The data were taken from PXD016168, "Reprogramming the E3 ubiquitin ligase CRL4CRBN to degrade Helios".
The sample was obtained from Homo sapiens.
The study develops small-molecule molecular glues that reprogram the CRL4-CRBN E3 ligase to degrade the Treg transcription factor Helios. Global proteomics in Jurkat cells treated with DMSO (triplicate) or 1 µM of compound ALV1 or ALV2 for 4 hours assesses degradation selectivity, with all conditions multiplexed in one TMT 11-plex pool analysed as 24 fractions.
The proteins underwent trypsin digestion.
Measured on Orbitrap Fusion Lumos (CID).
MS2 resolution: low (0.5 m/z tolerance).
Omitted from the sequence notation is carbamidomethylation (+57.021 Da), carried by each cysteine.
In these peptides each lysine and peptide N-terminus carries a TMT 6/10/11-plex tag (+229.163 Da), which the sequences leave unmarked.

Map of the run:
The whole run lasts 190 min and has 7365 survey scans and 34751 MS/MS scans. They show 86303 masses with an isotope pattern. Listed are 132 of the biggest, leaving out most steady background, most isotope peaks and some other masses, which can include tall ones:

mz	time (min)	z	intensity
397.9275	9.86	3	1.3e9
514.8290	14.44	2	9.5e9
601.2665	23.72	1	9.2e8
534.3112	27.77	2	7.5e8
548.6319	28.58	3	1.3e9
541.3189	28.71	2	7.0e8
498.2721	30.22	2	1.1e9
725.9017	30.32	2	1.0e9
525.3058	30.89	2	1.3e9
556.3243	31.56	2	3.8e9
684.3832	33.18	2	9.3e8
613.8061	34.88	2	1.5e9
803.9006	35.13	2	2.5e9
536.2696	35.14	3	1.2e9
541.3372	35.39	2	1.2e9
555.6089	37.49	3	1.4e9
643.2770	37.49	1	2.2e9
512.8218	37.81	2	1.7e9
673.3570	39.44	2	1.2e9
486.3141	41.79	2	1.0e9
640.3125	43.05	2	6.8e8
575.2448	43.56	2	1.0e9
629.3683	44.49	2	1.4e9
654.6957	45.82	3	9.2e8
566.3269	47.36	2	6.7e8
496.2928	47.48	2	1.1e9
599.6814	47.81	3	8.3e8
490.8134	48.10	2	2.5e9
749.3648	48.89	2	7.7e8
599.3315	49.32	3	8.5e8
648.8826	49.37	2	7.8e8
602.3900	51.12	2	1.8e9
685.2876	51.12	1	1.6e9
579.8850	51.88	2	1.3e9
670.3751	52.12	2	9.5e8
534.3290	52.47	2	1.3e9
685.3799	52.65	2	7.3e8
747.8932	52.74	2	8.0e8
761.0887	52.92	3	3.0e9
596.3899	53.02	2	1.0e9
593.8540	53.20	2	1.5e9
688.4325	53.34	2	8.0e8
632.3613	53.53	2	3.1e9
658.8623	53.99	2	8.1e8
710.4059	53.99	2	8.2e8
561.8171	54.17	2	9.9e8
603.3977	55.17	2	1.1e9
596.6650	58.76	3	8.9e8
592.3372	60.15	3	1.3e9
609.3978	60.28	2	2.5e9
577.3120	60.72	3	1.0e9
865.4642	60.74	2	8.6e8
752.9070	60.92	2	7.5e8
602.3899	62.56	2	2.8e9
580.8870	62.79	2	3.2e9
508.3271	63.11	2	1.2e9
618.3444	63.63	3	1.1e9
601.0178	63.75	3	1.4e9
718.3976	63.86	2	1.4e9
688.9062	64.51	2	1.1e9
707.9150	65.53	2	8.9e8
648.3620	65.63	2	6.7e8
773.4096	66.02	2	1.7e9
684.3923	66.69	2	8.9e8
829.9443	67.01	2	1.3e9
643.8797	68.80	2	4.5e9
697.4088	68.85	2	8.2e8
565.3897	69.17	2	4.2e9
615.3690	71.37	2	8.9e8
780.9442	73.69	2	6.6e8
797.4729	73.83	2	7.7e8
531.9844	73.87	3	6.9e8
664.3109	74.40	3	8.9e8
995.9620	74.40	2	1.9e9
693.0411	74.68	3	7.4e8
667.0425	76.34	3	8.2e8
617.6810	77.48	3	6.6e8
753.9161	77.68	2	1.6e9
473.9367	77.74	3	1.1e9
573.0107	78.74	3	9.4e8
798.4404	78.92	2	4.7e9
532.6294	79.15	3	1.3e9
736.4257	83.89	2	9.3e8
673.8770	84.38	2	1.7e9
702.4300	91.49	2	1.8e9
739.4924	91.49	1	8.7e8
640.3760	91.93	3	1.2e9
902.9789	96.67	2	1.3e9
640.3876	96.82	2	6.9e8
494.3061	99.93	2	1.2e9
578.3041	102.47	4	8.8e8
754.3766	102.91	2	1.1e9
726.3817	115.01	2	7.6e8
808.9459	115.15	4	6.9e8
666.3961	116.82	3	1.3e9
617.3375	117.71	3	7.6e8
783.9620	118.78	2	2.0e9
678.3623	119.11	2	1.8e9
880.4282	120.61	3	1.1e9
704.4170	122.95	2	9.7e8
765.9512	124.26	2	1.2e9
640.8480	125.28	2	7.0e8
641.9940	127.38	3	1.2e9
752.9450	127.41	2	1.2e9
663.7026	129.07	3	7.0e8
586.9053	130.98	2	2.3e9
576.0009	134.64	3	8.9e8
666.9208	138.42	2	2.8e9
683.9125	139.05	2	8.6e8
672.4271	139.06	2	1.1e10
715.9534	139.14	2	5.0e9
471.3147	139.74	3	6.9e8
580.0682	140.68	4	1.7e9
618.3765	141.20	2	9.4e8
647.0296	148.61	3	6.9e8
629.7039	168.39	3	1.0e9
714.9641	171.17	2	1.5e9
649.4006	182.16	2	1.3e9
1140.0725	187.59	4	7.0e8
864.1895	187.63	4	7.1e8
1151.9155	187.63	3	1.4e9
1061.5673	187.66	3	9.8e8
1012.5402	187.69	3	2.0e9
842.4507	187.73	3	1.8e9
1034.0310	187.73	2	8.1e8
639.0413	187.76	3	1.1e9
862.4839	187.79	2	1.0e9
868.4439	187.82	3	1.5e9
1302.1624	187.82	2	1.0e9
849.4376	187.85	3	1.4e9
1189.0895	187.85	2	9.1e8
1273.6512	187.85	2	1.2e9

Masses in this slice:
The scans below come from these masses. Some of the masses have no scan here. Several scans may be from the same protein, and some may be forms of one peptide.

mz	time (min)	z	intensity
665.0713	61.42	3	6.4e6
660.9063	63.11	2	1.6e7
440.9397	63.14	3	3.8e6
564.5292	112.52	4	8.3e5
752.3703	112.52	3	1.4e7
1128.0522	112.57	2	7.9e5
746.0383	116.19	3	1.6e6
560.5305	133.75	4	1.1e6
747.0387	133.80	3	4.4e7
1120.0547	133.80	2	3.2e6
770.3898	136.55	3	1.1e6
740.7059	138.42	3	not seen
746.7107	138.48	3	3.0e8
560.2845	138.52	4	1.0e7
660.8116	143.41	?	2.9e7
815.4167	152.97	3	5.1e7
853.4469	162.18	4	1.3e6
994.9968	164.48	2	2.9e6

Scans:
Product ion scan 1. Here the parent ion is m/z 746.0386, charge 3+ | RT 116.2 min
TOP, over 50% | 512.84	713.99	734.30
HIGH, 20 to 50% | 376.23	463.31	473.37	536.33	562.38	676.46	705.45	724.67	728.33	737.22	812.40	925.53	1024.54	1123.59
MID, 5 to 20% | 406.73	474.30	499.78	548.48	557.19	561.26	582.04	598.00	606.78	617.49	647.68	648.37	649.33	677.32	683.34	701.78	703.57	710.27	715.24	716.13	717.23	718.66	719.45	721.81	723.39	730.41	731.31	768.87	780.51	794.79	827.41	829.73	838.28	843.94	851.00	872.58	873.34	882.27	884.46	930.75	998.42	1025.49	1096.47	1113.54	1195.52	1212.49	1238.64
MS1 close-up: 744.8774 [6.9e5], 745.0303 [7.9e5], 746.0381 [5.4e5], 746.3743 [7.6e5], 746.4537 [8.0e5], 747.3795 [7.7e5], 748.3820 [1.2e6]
Peak labels: 376.23 [y1] | 536.33 [y2] | 683.34 [y3] | 827.41 [y5] | 884.46 [y6] | 998.42 [y7] | 499.78 [y7^2] | 1113.54 [y8] | 1212.49 [y9] | 606.78 [y9^2] | 812.40 [b6] | 406.73 [b6^2] | 925.53 [b7] | 1024.54 [b8] | 512.84 [b8^2] | 1123.59 [b9] | 562.38 [b9^2] | 1238.64 [b10] | 705.45 [b12^2] | 851.00 [b15^2] | 1096.47 [y8-NH3] | 548.48 [y8-H2O^2] | 1195.52 [y9-NH3] | 557.19 [b3 or y8^2] | 723.39 [b5-H2O or y4-NH3] | 1025.49 [b8 13C]
Candidate sequences:
1. D(-h2o)DDIAALVVDNGSGM(ox)CK (30%)
2. DD(-h2o)DIAALVVDNGSGM(ox)CK (30%)
3. DDD(-h2o)IAALVVDNGSGM(ox)CK (30%)

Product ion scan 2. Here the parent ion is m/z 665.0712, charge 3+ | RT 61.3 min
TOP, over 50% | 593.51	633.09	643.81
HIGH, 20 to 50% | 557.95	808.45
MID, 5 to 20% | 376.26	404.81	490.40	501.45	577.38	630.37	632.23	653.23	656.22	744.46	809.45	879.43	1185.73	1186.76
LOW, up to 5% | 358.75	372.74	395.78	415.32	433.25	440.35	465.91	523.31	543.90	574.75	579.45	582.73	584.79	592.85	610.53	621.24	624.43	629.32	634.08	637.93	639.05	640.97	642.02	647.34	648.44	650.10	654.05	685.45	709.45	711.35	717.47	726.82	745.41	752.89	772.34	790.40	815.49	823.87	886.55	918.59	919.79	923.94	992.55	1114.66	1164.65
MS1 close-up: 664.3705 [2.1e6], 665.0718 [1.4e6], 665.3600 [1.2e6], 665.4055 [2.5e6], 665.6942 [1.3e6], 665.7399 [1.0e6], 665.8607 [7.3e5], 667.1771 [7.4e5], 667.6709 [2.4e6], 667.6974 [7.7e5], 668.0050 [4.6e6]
Peak labels: 376.26 [y1] | 523.31 [y2] | 624.43 [y3] | 711.35 [y4] | 808.45 [y5] | 404.81 [y5^2] | 879.43 [y6] | 440.35 [y6^2] | 992.55 [y7] | 1164.65 [y9] | 501.45 [b5^2] | 1114.66 [b6] | 557.95 [b6^2] | 1185.73 [b7] | 593.51 [b7^2] | 642.02 [b8^2] | 633.09 [b8-H2O^2] | 1186.76 [b7 13C]
Candidate sequences:
1. KEITALAPSTM(ox)K (99%)

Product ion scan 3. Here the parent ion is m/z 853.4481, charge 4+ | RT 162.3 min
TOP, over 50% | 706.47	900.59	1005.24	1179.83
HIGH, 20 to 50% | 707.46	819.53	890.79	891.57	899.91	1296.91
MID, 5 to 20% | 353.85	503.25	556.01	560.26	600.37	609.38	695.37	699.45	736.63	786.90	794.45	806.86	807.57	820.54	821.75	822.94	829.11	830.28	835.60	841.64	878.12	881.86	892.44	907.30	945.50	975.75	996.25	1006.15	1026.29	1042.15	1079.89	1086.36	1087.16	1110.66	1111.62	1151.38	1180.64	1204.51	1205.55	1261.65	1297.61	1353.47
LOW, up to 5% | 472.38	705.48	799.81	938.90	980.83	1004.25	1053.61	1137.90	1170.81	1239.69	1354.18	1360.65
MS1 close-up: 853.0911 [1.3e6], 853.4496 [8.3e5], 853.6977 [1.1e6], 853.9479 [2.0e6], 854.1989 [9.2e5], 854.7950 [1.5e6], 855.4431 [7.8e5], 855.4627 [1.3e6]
Peak labels: 472.38 [y4] | 609.38 [y5] | 706.47 [y6] | 353.85 [y6^2] | 819.53 [y7] | 1053.61 [y9] | 1110.66 [y10] | 556.01 [y10^2] | 1239.69 [y11] | 907.30 [y16^2] | 975.75 [y17^2] | 1026.29 [y18^2] | 736.63 [y20^3] | 822.94 [y23^3] | 945.50 [b7] | 1204.51 [b10] | 1261.65 [b11] | 1360.65 [b12] | 799.81 [b14^2] | 899.91 [b16^2] | 1005.24 [b18^2] | 1151.38 [b20^2] | 1179.83 [b21^2] | 1296.91 [b23^2] | 1353.47 [b24^2] | 841.64 [b15-H2O^2] | 890.79 [y8 or b16-H2O^2] | 707.46 [y6 13C] | 820.54 [y7 13C] | 1111.62 [y10 13C] | 1205.55 [b10 13C]
Candidate sequences:
1. T(-h2o)TGIVM(ox)DSGDGVTHTVPIYEGYALPHAILR (25%)
2. TT(-h2o)GIVM(ox)DSGDGVTHTVPIYEGYALPHAILR (25%)
3. TTGIVM(ox)D(-h2o)SGDGVTHTVPIYEGYALPHAILR (20%)
4. TTGIVM(ox)DSGD(-h2o)GVTHTVPIYEGYALPHAILR (10%)

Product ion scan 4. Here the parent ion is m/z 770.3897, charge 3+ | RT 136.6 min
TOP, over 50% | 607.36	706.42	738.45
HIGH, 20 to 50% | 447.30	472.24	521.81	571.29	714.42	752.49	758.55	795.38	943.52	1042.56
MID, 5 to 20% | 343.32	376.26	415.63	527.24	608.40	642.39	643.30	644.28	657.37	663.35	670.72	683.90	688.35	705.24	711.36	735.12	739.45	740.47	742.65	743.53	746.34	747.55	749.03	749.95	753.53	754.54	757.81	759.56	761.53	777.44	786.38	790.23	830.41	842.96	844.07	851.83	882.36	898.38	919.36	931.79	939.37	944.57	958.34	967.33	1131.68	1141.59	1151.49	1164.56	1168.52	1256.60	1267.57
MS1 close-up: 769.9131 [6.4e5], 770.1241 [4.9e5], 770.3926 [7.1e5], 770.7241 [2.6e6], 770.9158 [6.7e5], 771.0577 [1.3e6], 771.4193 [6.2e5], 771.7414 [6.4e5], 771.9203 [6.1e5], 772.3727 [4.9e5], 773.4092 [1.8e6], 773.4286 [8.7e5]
Peak labels: 447.30 [y2] | 607.36 [y3] | 738.45 [y4] | 795.38 [y5] | 882.36 [y6] | 939.37 [y7] | 527.24 [y8^2] | 1168.52 [y9] | 1267.57 [y10] | 683.90 [y11^2] | 740.47 [y12^2] | 688.35 [b4] | 830.41 [b6] | 943.52 [b7] | 472.24 [b7^2] | 1042.56 [b8] | 521.81 [b8^2] | 1141.59 [b9] | 571.29 [b9^2] | 1256.60 [b10] | 714.42 [b12^2] | 757.81 [b13^2] | 786.38 [b14^2] | 851.83 [b15^2] | 931.79 [b16^2] | 1151.49 [y9-NH3] | 749.03 [b13-H2O^2] | 842.96 [b15-H2O^2] | 777.44 [y5-H2O or b14-H2O^2] | 608.40 [y3 13C] | 739.45 [y4 13C] | 944.57 [b7 13C]
Candidate sequences:
1. DDDIAALVVDNGSGMCKA (99%)

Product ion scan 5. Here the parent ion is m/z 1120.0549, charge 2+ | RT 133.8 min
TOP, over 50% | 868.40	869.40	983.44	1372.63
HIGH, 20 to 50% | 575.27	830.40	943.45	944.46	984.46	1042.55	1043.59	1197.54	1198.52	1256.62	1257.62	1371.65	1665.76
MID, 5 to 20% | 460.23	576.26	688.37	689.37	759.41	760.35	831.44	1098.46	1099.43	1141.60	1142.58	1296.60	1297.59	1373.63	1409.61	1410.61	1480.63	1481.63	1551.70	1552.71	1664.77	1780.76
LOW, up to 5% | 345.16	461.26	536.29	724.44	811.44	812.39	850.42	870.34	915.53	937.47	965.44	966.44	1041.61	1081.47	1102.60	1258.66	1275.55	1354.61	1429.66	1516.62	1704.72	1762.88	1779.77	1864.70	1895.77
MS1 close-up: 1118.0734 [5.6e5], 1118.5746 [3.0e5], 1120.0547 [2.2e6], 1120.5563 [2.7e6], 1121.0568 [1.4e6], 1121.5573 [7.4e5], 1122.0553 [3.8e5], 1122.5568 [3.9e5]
Relative to scan 4, this peptide measures about 70.05 Da lighter. The peaks in common include that scan's b4, b6, b7, b8, b9 and b10. Moved by the same mass: that scan's y9 to 1098.46 (y8 here), y10 to 1197.54 (y9 here).
Peak labels: 536.29 [y2] | 724.44 [y4] | 811.44 [y5] | 868.40 [y6] | 983.44 [y7] | 1098.46 [y8] | 1197.54 [y9] | 1296.60 [y10] | 1409.61 [y11] | 1480.63 [y12] | 1551.70 [y13] | 1664.77 [y14] | 1779.77 [y15] | 345.16 [b1] | 460.23 [b2] | 575.27 [b3] | 688.37 [b4] | 759.41 [b5] | 830.40 [b6] | 943.45 [b7] | 1042.55 [b8] | 1141.60 [b9] | 1256.62 [b10] | 1371.65 [b11] | 850.42 [y6-H2O] | 965.44 [y7-H2O] | 1081.47 [y8-NH3] | 1762.88 [y15-NH3] | 1354.61 [b11-NH3] | 1410.61 [b12-H2O] | 915.53 [a7] | 461.26 [b2 13C] | 576.26 [b3 13C] | 689.37 [b4 13C] | 831.44 [b6 13C] | 869.40 [y6 13C] | 1099.43 [y8 13C]
Candidate sequences:
1. DDDIAALVVDN(deam)GSGMCK (99%)

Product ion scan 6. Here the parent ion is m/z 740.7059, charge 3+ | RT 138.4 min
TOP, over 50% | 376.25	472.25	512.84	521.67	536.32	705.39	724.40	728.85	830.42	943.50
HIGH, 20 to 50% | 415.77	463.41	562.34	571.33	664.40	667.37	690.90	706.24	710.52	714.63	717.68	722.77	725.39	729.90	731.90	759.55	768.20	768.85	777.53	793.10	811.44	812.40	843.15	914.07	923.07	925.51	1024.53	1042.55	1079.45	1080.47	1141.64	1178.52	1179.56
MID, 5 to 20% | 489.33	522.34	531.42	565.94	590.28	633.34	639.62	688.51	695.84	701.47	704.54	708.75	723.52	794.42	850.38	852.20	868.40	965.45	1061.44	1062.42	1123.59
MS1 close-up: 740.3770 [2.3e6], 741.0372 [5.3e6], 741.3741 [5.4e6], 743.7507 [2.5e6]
Relative to scan 5, the neutral mass is about 19.00 Da lighter. The peaks in common include scan 5's b6, b7, b8, b9, y2, y4, y5 and y6. Shifted by that mass: scan 5's y8 to 1079.45, y9 to 1178.52.
Peak labels: 376.25 [y1] | 536.32 [y2] | 667.37 [y3] | 724.40 [y4] | 811.44 [y5] | 868.40 [y6] | 1079.45 [y8] | 1178.52 [y9] | 639.62 [y10^2] | 695.84 [y11^2] | 830.42 [b6] | 943.50 [b7] | 1042.55 [b8] | 521.67 [b8^2] | 1141.64 [b9] | 571.33 [b9^2] | 705.39 [b12^2] | 777.53 [b14^2] | 843.15 [b15^2] | 923.07 [b16^2] | 794.42 [y5-NH3] | 850.38 [y6-H2O] | 965.45 [y7-NH3] | 1062.42 [y8-NH3] | 812.40 [b6-H2O] | 925.51 [b7-H2O] | 512.84 [b8-H2O^2] | 1123.59 [b9-H2O] | 562.34 [b9-H2O^2] | 914.07 [b16-H2O^2] | 725.39 [y4 13C]
Candidate sequences:
1. DDDIAALVVD(-h2o)NGSGMCK (85%)

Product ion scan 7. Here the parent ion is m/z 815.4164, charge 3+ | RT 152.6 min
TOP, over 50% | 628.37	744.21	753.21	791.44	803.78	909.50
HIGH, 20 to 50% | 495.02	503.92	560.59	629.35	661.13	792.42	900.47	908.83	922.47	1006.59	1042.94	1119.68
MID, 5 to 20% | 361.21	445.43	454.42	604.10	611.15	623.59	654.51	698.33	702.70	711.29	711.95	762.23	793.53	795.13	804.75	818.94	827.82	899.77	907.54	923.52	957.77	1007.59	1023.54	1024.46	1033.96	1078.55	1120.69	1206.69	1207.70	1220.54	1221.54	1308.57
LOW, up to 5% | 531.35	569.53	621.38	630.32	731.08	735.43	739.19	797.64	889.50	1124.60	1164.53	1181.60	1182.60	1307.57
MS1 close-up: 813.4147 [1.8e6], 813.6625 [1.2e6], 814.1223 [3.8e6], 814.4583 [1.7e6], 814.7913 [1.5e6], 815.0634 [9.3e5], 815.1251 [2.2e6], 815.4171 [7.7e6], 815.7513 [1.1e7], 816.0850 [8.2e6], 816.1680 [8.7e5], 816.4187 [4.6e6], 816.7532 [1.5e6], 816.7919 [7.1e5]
Peak labels: 361.21 [y3] | 531.35 [y5] | 628.37 [y6] | 791.44 [y7] | 922.47 [y8] | 1023.54 [y9] | 1124.60 [y10] | 1181.60 [y11] | 621.38 [b3] | 907.54 [b6] | 1006.59 [b7] | 503.92 [b7^2] | 1119.68 [b8] | 560.59 [b8^2] | 1206.69 [b9] | 604.10 [b9^2] | 661.13 [b11^2] | 827.82 [b14^2] | 908.83 [b15^2] | 1042.94 [b18^2] | 1164.53 [y11-NH3] | 1221.54 [y12-NH3] | 1308.57 [y13-NH3] | 889.50 [b6-H2O] | 623.59 [b10-H2O^2] | 753.21 [b13-H2O^2] | 629.35 [y6 13C] | 792.42 [y7 13C] | 923.52 [y8 13C] | 1007.59 [b7 13C] | 1120.69 [b8 13C] | 1182.60 [y11 13C]
Candidate sequences:
1. DLYANTVLSGGTTMYPGIADR (99%)

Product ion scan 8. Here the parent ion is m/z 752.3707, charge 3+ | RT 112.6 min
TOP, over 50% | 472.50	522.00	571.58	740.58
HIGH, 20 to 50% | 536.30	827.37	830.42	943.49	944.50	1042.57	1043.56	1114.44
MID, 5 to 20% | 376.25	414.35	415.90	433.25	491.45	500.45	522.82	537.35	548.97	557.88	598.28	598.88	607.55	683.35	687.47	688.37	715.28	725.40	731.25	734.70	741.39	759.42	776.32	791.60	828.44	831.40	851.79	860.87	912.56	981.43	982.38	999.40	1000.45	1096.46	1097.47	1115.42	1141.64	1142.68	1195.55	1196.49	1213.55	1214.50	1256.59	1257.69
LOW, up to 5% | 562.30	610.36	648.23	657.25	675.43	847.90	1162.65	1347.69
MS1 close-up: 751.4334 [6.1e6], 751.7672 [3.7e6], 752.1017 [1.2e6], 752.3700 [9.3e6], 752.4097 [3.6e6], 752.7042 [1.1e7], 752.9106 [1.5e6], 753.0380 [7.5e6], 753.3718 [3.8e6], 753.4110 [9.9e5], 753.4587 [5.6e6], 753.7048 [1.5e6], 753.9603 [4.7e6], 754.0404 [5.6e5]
Compared with scan 5, the neutral mass is about 16.00 Da heavier. Shared peaks include that scan's b4, b5, b6, b7, b8, b9, b10 and y2. Moved by the same mass: scan 5's y5 to 827.37, y7 to 999.40, y8 to 1114.44, y9 to 1213.55.
Peak labels: 376.25 [y1] | 536.30 [y2] | 683.35 [y3] | 827.37 [y5] | 414.35 [y5^2] | 999.40 [y7] | 500.45 [y7^2] | 1114.44 [y8] | 557.88 [y8^2] | 1213.55 [y9] | 607.55 [y9^2] | 688.37 [b4] | 759.42 [b5] | 830.42 [b6] | 415.90 [b6^2] | 943.49 [b7] | 472.50 [b7^2] | 1042.57 [b8] | 522.00 [b8^2] | 1141.64 [b9] | 571.58 [b9^2] | 1256.59 [b10] | 981.43 [y7-H2O] | 1096.46 [y8-H2O] | 1097.47 [y8-NH3] | 548.97 [y8-H2O^2] | 1195.55 [y9-H2O] | 598.28 [y9-H2O^2] | 562.30 [b9-H2O^2] | 740.58 [y4 or y12-NH3^2] | 537.35 [y2 13C] | 828.44 [y5 13C] | 831.40 [b6 13C] | 944.50 [b7 13C] | 1000.45 [y7 13C] | 1214.50 [y9 13C]
Candidate sequences:
1. DDDIAALVVDN(deam)GSGM(ox)CK (90%)

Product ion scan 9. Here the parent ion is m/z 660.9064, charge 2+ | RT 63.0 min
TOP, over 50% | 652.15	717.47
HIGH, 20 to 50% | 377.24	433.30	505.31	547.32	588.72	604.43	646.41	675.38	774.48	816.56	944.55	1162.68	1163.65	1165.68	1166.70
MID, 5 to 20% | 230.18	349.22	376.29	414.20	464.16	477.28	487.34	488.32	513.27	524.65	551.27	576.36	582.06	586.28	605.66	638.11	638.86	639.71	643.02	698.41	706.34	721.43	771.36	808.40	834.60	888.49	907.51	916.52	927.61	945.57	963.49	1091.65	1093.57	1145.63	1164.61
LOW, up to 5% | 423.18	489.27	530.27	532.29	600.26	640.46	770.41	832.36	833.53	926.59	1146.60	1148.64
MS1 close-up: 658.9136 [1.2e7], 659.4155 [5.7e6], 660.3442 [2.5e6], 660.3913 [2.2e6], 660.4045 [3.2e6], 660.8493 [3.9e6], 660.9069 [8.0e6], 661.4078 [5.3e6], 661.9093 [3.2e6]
Peak labels: 376.29 [y1] | 433.30 [y2] | 547.32 [y3] | 646.41 [y4] | 717.47 [y5] | 816.56 [y6] | 944.55 [y7] | 377.24 [b1] | 505.31 [b2] | 604.43 [b3] | 675.38 [b4] | 774.48 [b5] | 888.49 [b6] | 945.57 [b7] | 530.27 [y3-NH3] | 926.59 [y7-H2O] | 487.34 [b2-H2O] | 586.28 [b3-H2O] | 349.22 [a1] | 477.28 [a2] | 576.36 [a3] | 927.61 [b7-H2O or y7-NH3] | 652.15 [prec-H2O^2]
Candidate sequences:
1. FQVAVNGK (99%)

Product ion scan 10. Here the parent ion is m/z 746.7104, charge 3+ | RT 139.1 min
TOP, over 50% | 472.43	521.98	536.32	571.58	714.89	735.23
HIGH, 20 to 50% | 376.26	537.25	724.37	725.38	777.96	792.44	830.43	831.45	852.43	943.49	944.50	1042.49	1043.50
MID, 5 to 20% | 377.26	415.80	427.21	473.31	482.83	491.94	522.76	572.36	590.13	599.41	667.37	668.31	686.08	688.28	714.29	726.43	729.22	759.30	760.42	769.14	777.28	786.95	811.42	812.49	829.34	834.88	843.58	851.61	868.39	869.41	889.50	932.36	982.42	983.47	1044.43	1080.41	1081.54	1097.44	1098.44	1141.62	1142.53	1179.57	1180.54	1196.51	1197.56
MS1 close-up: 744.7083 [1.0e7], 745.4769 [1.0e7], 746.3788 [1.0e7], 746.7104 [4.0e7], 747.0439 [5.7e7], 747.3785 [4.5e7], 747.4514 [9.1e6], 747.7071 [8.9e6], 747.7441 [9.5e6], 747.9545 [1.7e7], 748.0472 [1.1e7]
Compared with scan 5, the neutral mass is about 0.99 Da lighter. Recurring here: scan 5's b6, b7, b8, b9, y2, y4, y5 and y6.
Peak labels: 376.26 [y1] | 536.32 [y2] | 667.37 [y3] | 724.37 [y4] | 811.42 [y5] | 868.39 [y6] | 982.42 [y7] | 491.94 [y7^2] | 1097.44 [y8] | 1196.51 [y9] | 688.28 [b4] | 759.30 [b5] | 830.43 [b6] | 943.49 [b7] | 472.43 [b7^2] | 1042.49 [b8] | 521.98 [b8^2] | 1141.62 [b9] | 571.58 [b9^2] | 686.08 [b11^2] | 714.29 [b12^2] | 1179.57 [y9-NH3] | 377.26 [y1 13C] | 537.25 [y2 13C] | 668.31 [y3 13C] | 812.49 [y5 13C] | 831.45 [b6 13C] | 869.41 [y6 13C] | 944.50 [b7 13C] | 983.47 [y7 13C] | 1043.50 [b8 13C] | 1142.53 [b9 13C] | 1180.54 [y9-NH3 13C] | 1197.56 [y9 13C]
Candidate sequences:
1. DDDIAALVVDNGSGMCK (99%)

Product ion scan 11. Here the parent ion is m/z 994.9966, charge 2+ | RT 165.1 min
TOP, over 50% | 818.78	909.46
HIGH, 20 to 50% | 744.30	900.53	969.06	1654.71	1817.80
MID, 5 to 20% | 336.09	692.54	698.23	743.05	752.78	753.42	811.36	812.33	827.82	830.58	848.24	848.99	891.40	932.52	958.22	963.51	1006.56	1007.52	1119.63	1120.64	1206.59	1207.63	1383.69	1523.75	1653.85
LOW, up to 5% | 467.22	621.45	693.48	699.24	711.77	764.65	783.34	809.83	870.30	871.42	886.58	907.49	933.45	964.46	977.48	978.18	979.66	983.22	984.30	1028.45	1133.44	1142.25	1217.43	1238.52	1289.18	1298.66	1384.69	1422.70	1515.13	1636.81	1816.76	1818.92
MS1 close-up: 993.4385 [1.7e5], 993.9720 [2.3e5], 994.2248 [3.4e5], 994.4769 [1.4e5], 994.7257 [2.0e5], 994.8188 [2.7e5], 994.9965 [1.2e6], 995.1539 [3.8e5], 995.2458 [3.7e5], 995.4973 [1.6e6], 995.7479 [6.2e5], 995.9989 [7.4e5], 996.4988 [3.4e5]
Compared with scan 7, the neutral mass is about 455.25 Da lighter. Shared peaks include scan 7's b3, b6, b7, b8 and b9. Shifted by that mass: scan 7's y7 to 336.09 (y3 here), y8 to 467.22 (y4 here).
Peak labels: 336.09 [y3] | 467.22 [y4] | 783.34 [y8] | 870.30 [y9] | 621.45 [b3] | 692.54 [b4] | 907.49 [b6] | 1006.56 [b7] | 1119.63 [b8] | 1206.59 [b9] | 1653.85 [b14] | 1816.76 [b15] | 1636.81 [b14-NH3] | 693.48 [b4 13C]
Candidate sequences:
1. DLYANTVLSGGTTMYPG (90%)

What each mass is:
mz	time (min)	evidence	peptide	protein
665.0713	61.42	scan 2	KEITALAPSTM(ox)K	ACTB (or a close relative)
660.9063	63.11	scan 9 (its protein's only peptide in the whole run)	FQVAVNGK	LGALS8 (rests on one peptide)
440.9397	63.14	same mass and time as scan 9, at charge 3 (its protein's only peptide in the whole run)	FQVAVNGK	LGALS8 (rests on one peptide)
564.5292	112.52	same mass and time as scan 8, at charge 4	DDDIAALVVDN(deam)GSGM(ox)CK	ACTB
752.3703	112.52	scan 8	DDDIAALVVDN(deam)GSGM(ox)CK	ACTB
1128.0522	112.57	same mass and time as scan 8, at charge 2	DDDIAALVVDN(deam)GSGM(ox)CK	ACTB
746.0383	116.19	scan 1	D(-h2o)DDIAALVVDNGSGM(ox)CK (site uncertain)	ACTB
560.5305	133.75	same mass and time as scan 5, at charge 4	DDDIAALVVDN(deam)GSGMCK	ACTB
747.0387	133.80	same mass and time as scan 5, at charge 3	DDDIAALVVDN(deam)GSGMCK	ACTB
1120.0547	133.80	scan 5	DDDIAALVVDN(deam)GSGMCK	ACTB
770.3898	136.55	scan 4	DDDIAALVVDNGSGMCKA	ACTB
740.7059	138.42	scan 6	DDDIAALVVD(-h2o)NGSGMCK	ACTB
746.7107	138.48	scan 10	DDDIAALVVDNGSGMCK	ACTB
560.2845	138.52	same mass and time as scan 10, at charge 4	DDDIAALVVDNGSGMCK	ACTB
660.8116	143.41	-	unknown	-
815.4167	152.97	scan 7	DLYANTVLSGGTTMYPGIADR	ACTB (or a close relative)
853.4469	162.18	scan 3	T(-h2o)TGIVM(ox)DSGDGVTHTVPIYEGYALPHAILR (site uncertain)	ACTB (or a close relative)
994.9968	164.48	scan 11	DLYANTVLSGGTTMYPG	ACTB (or a close relative)

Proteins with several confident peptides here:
- Scans 1, 2, 3, 4, 5, 6, 7, 8, 10 and 11: 6 peptides of Actin, cytoplasmic 1 (ACTB, P60709). These scans cover residues 2-19, 148-177, 292-312 and 315-326 of its 375 residues. 4 of the peptides could also come from a close relative.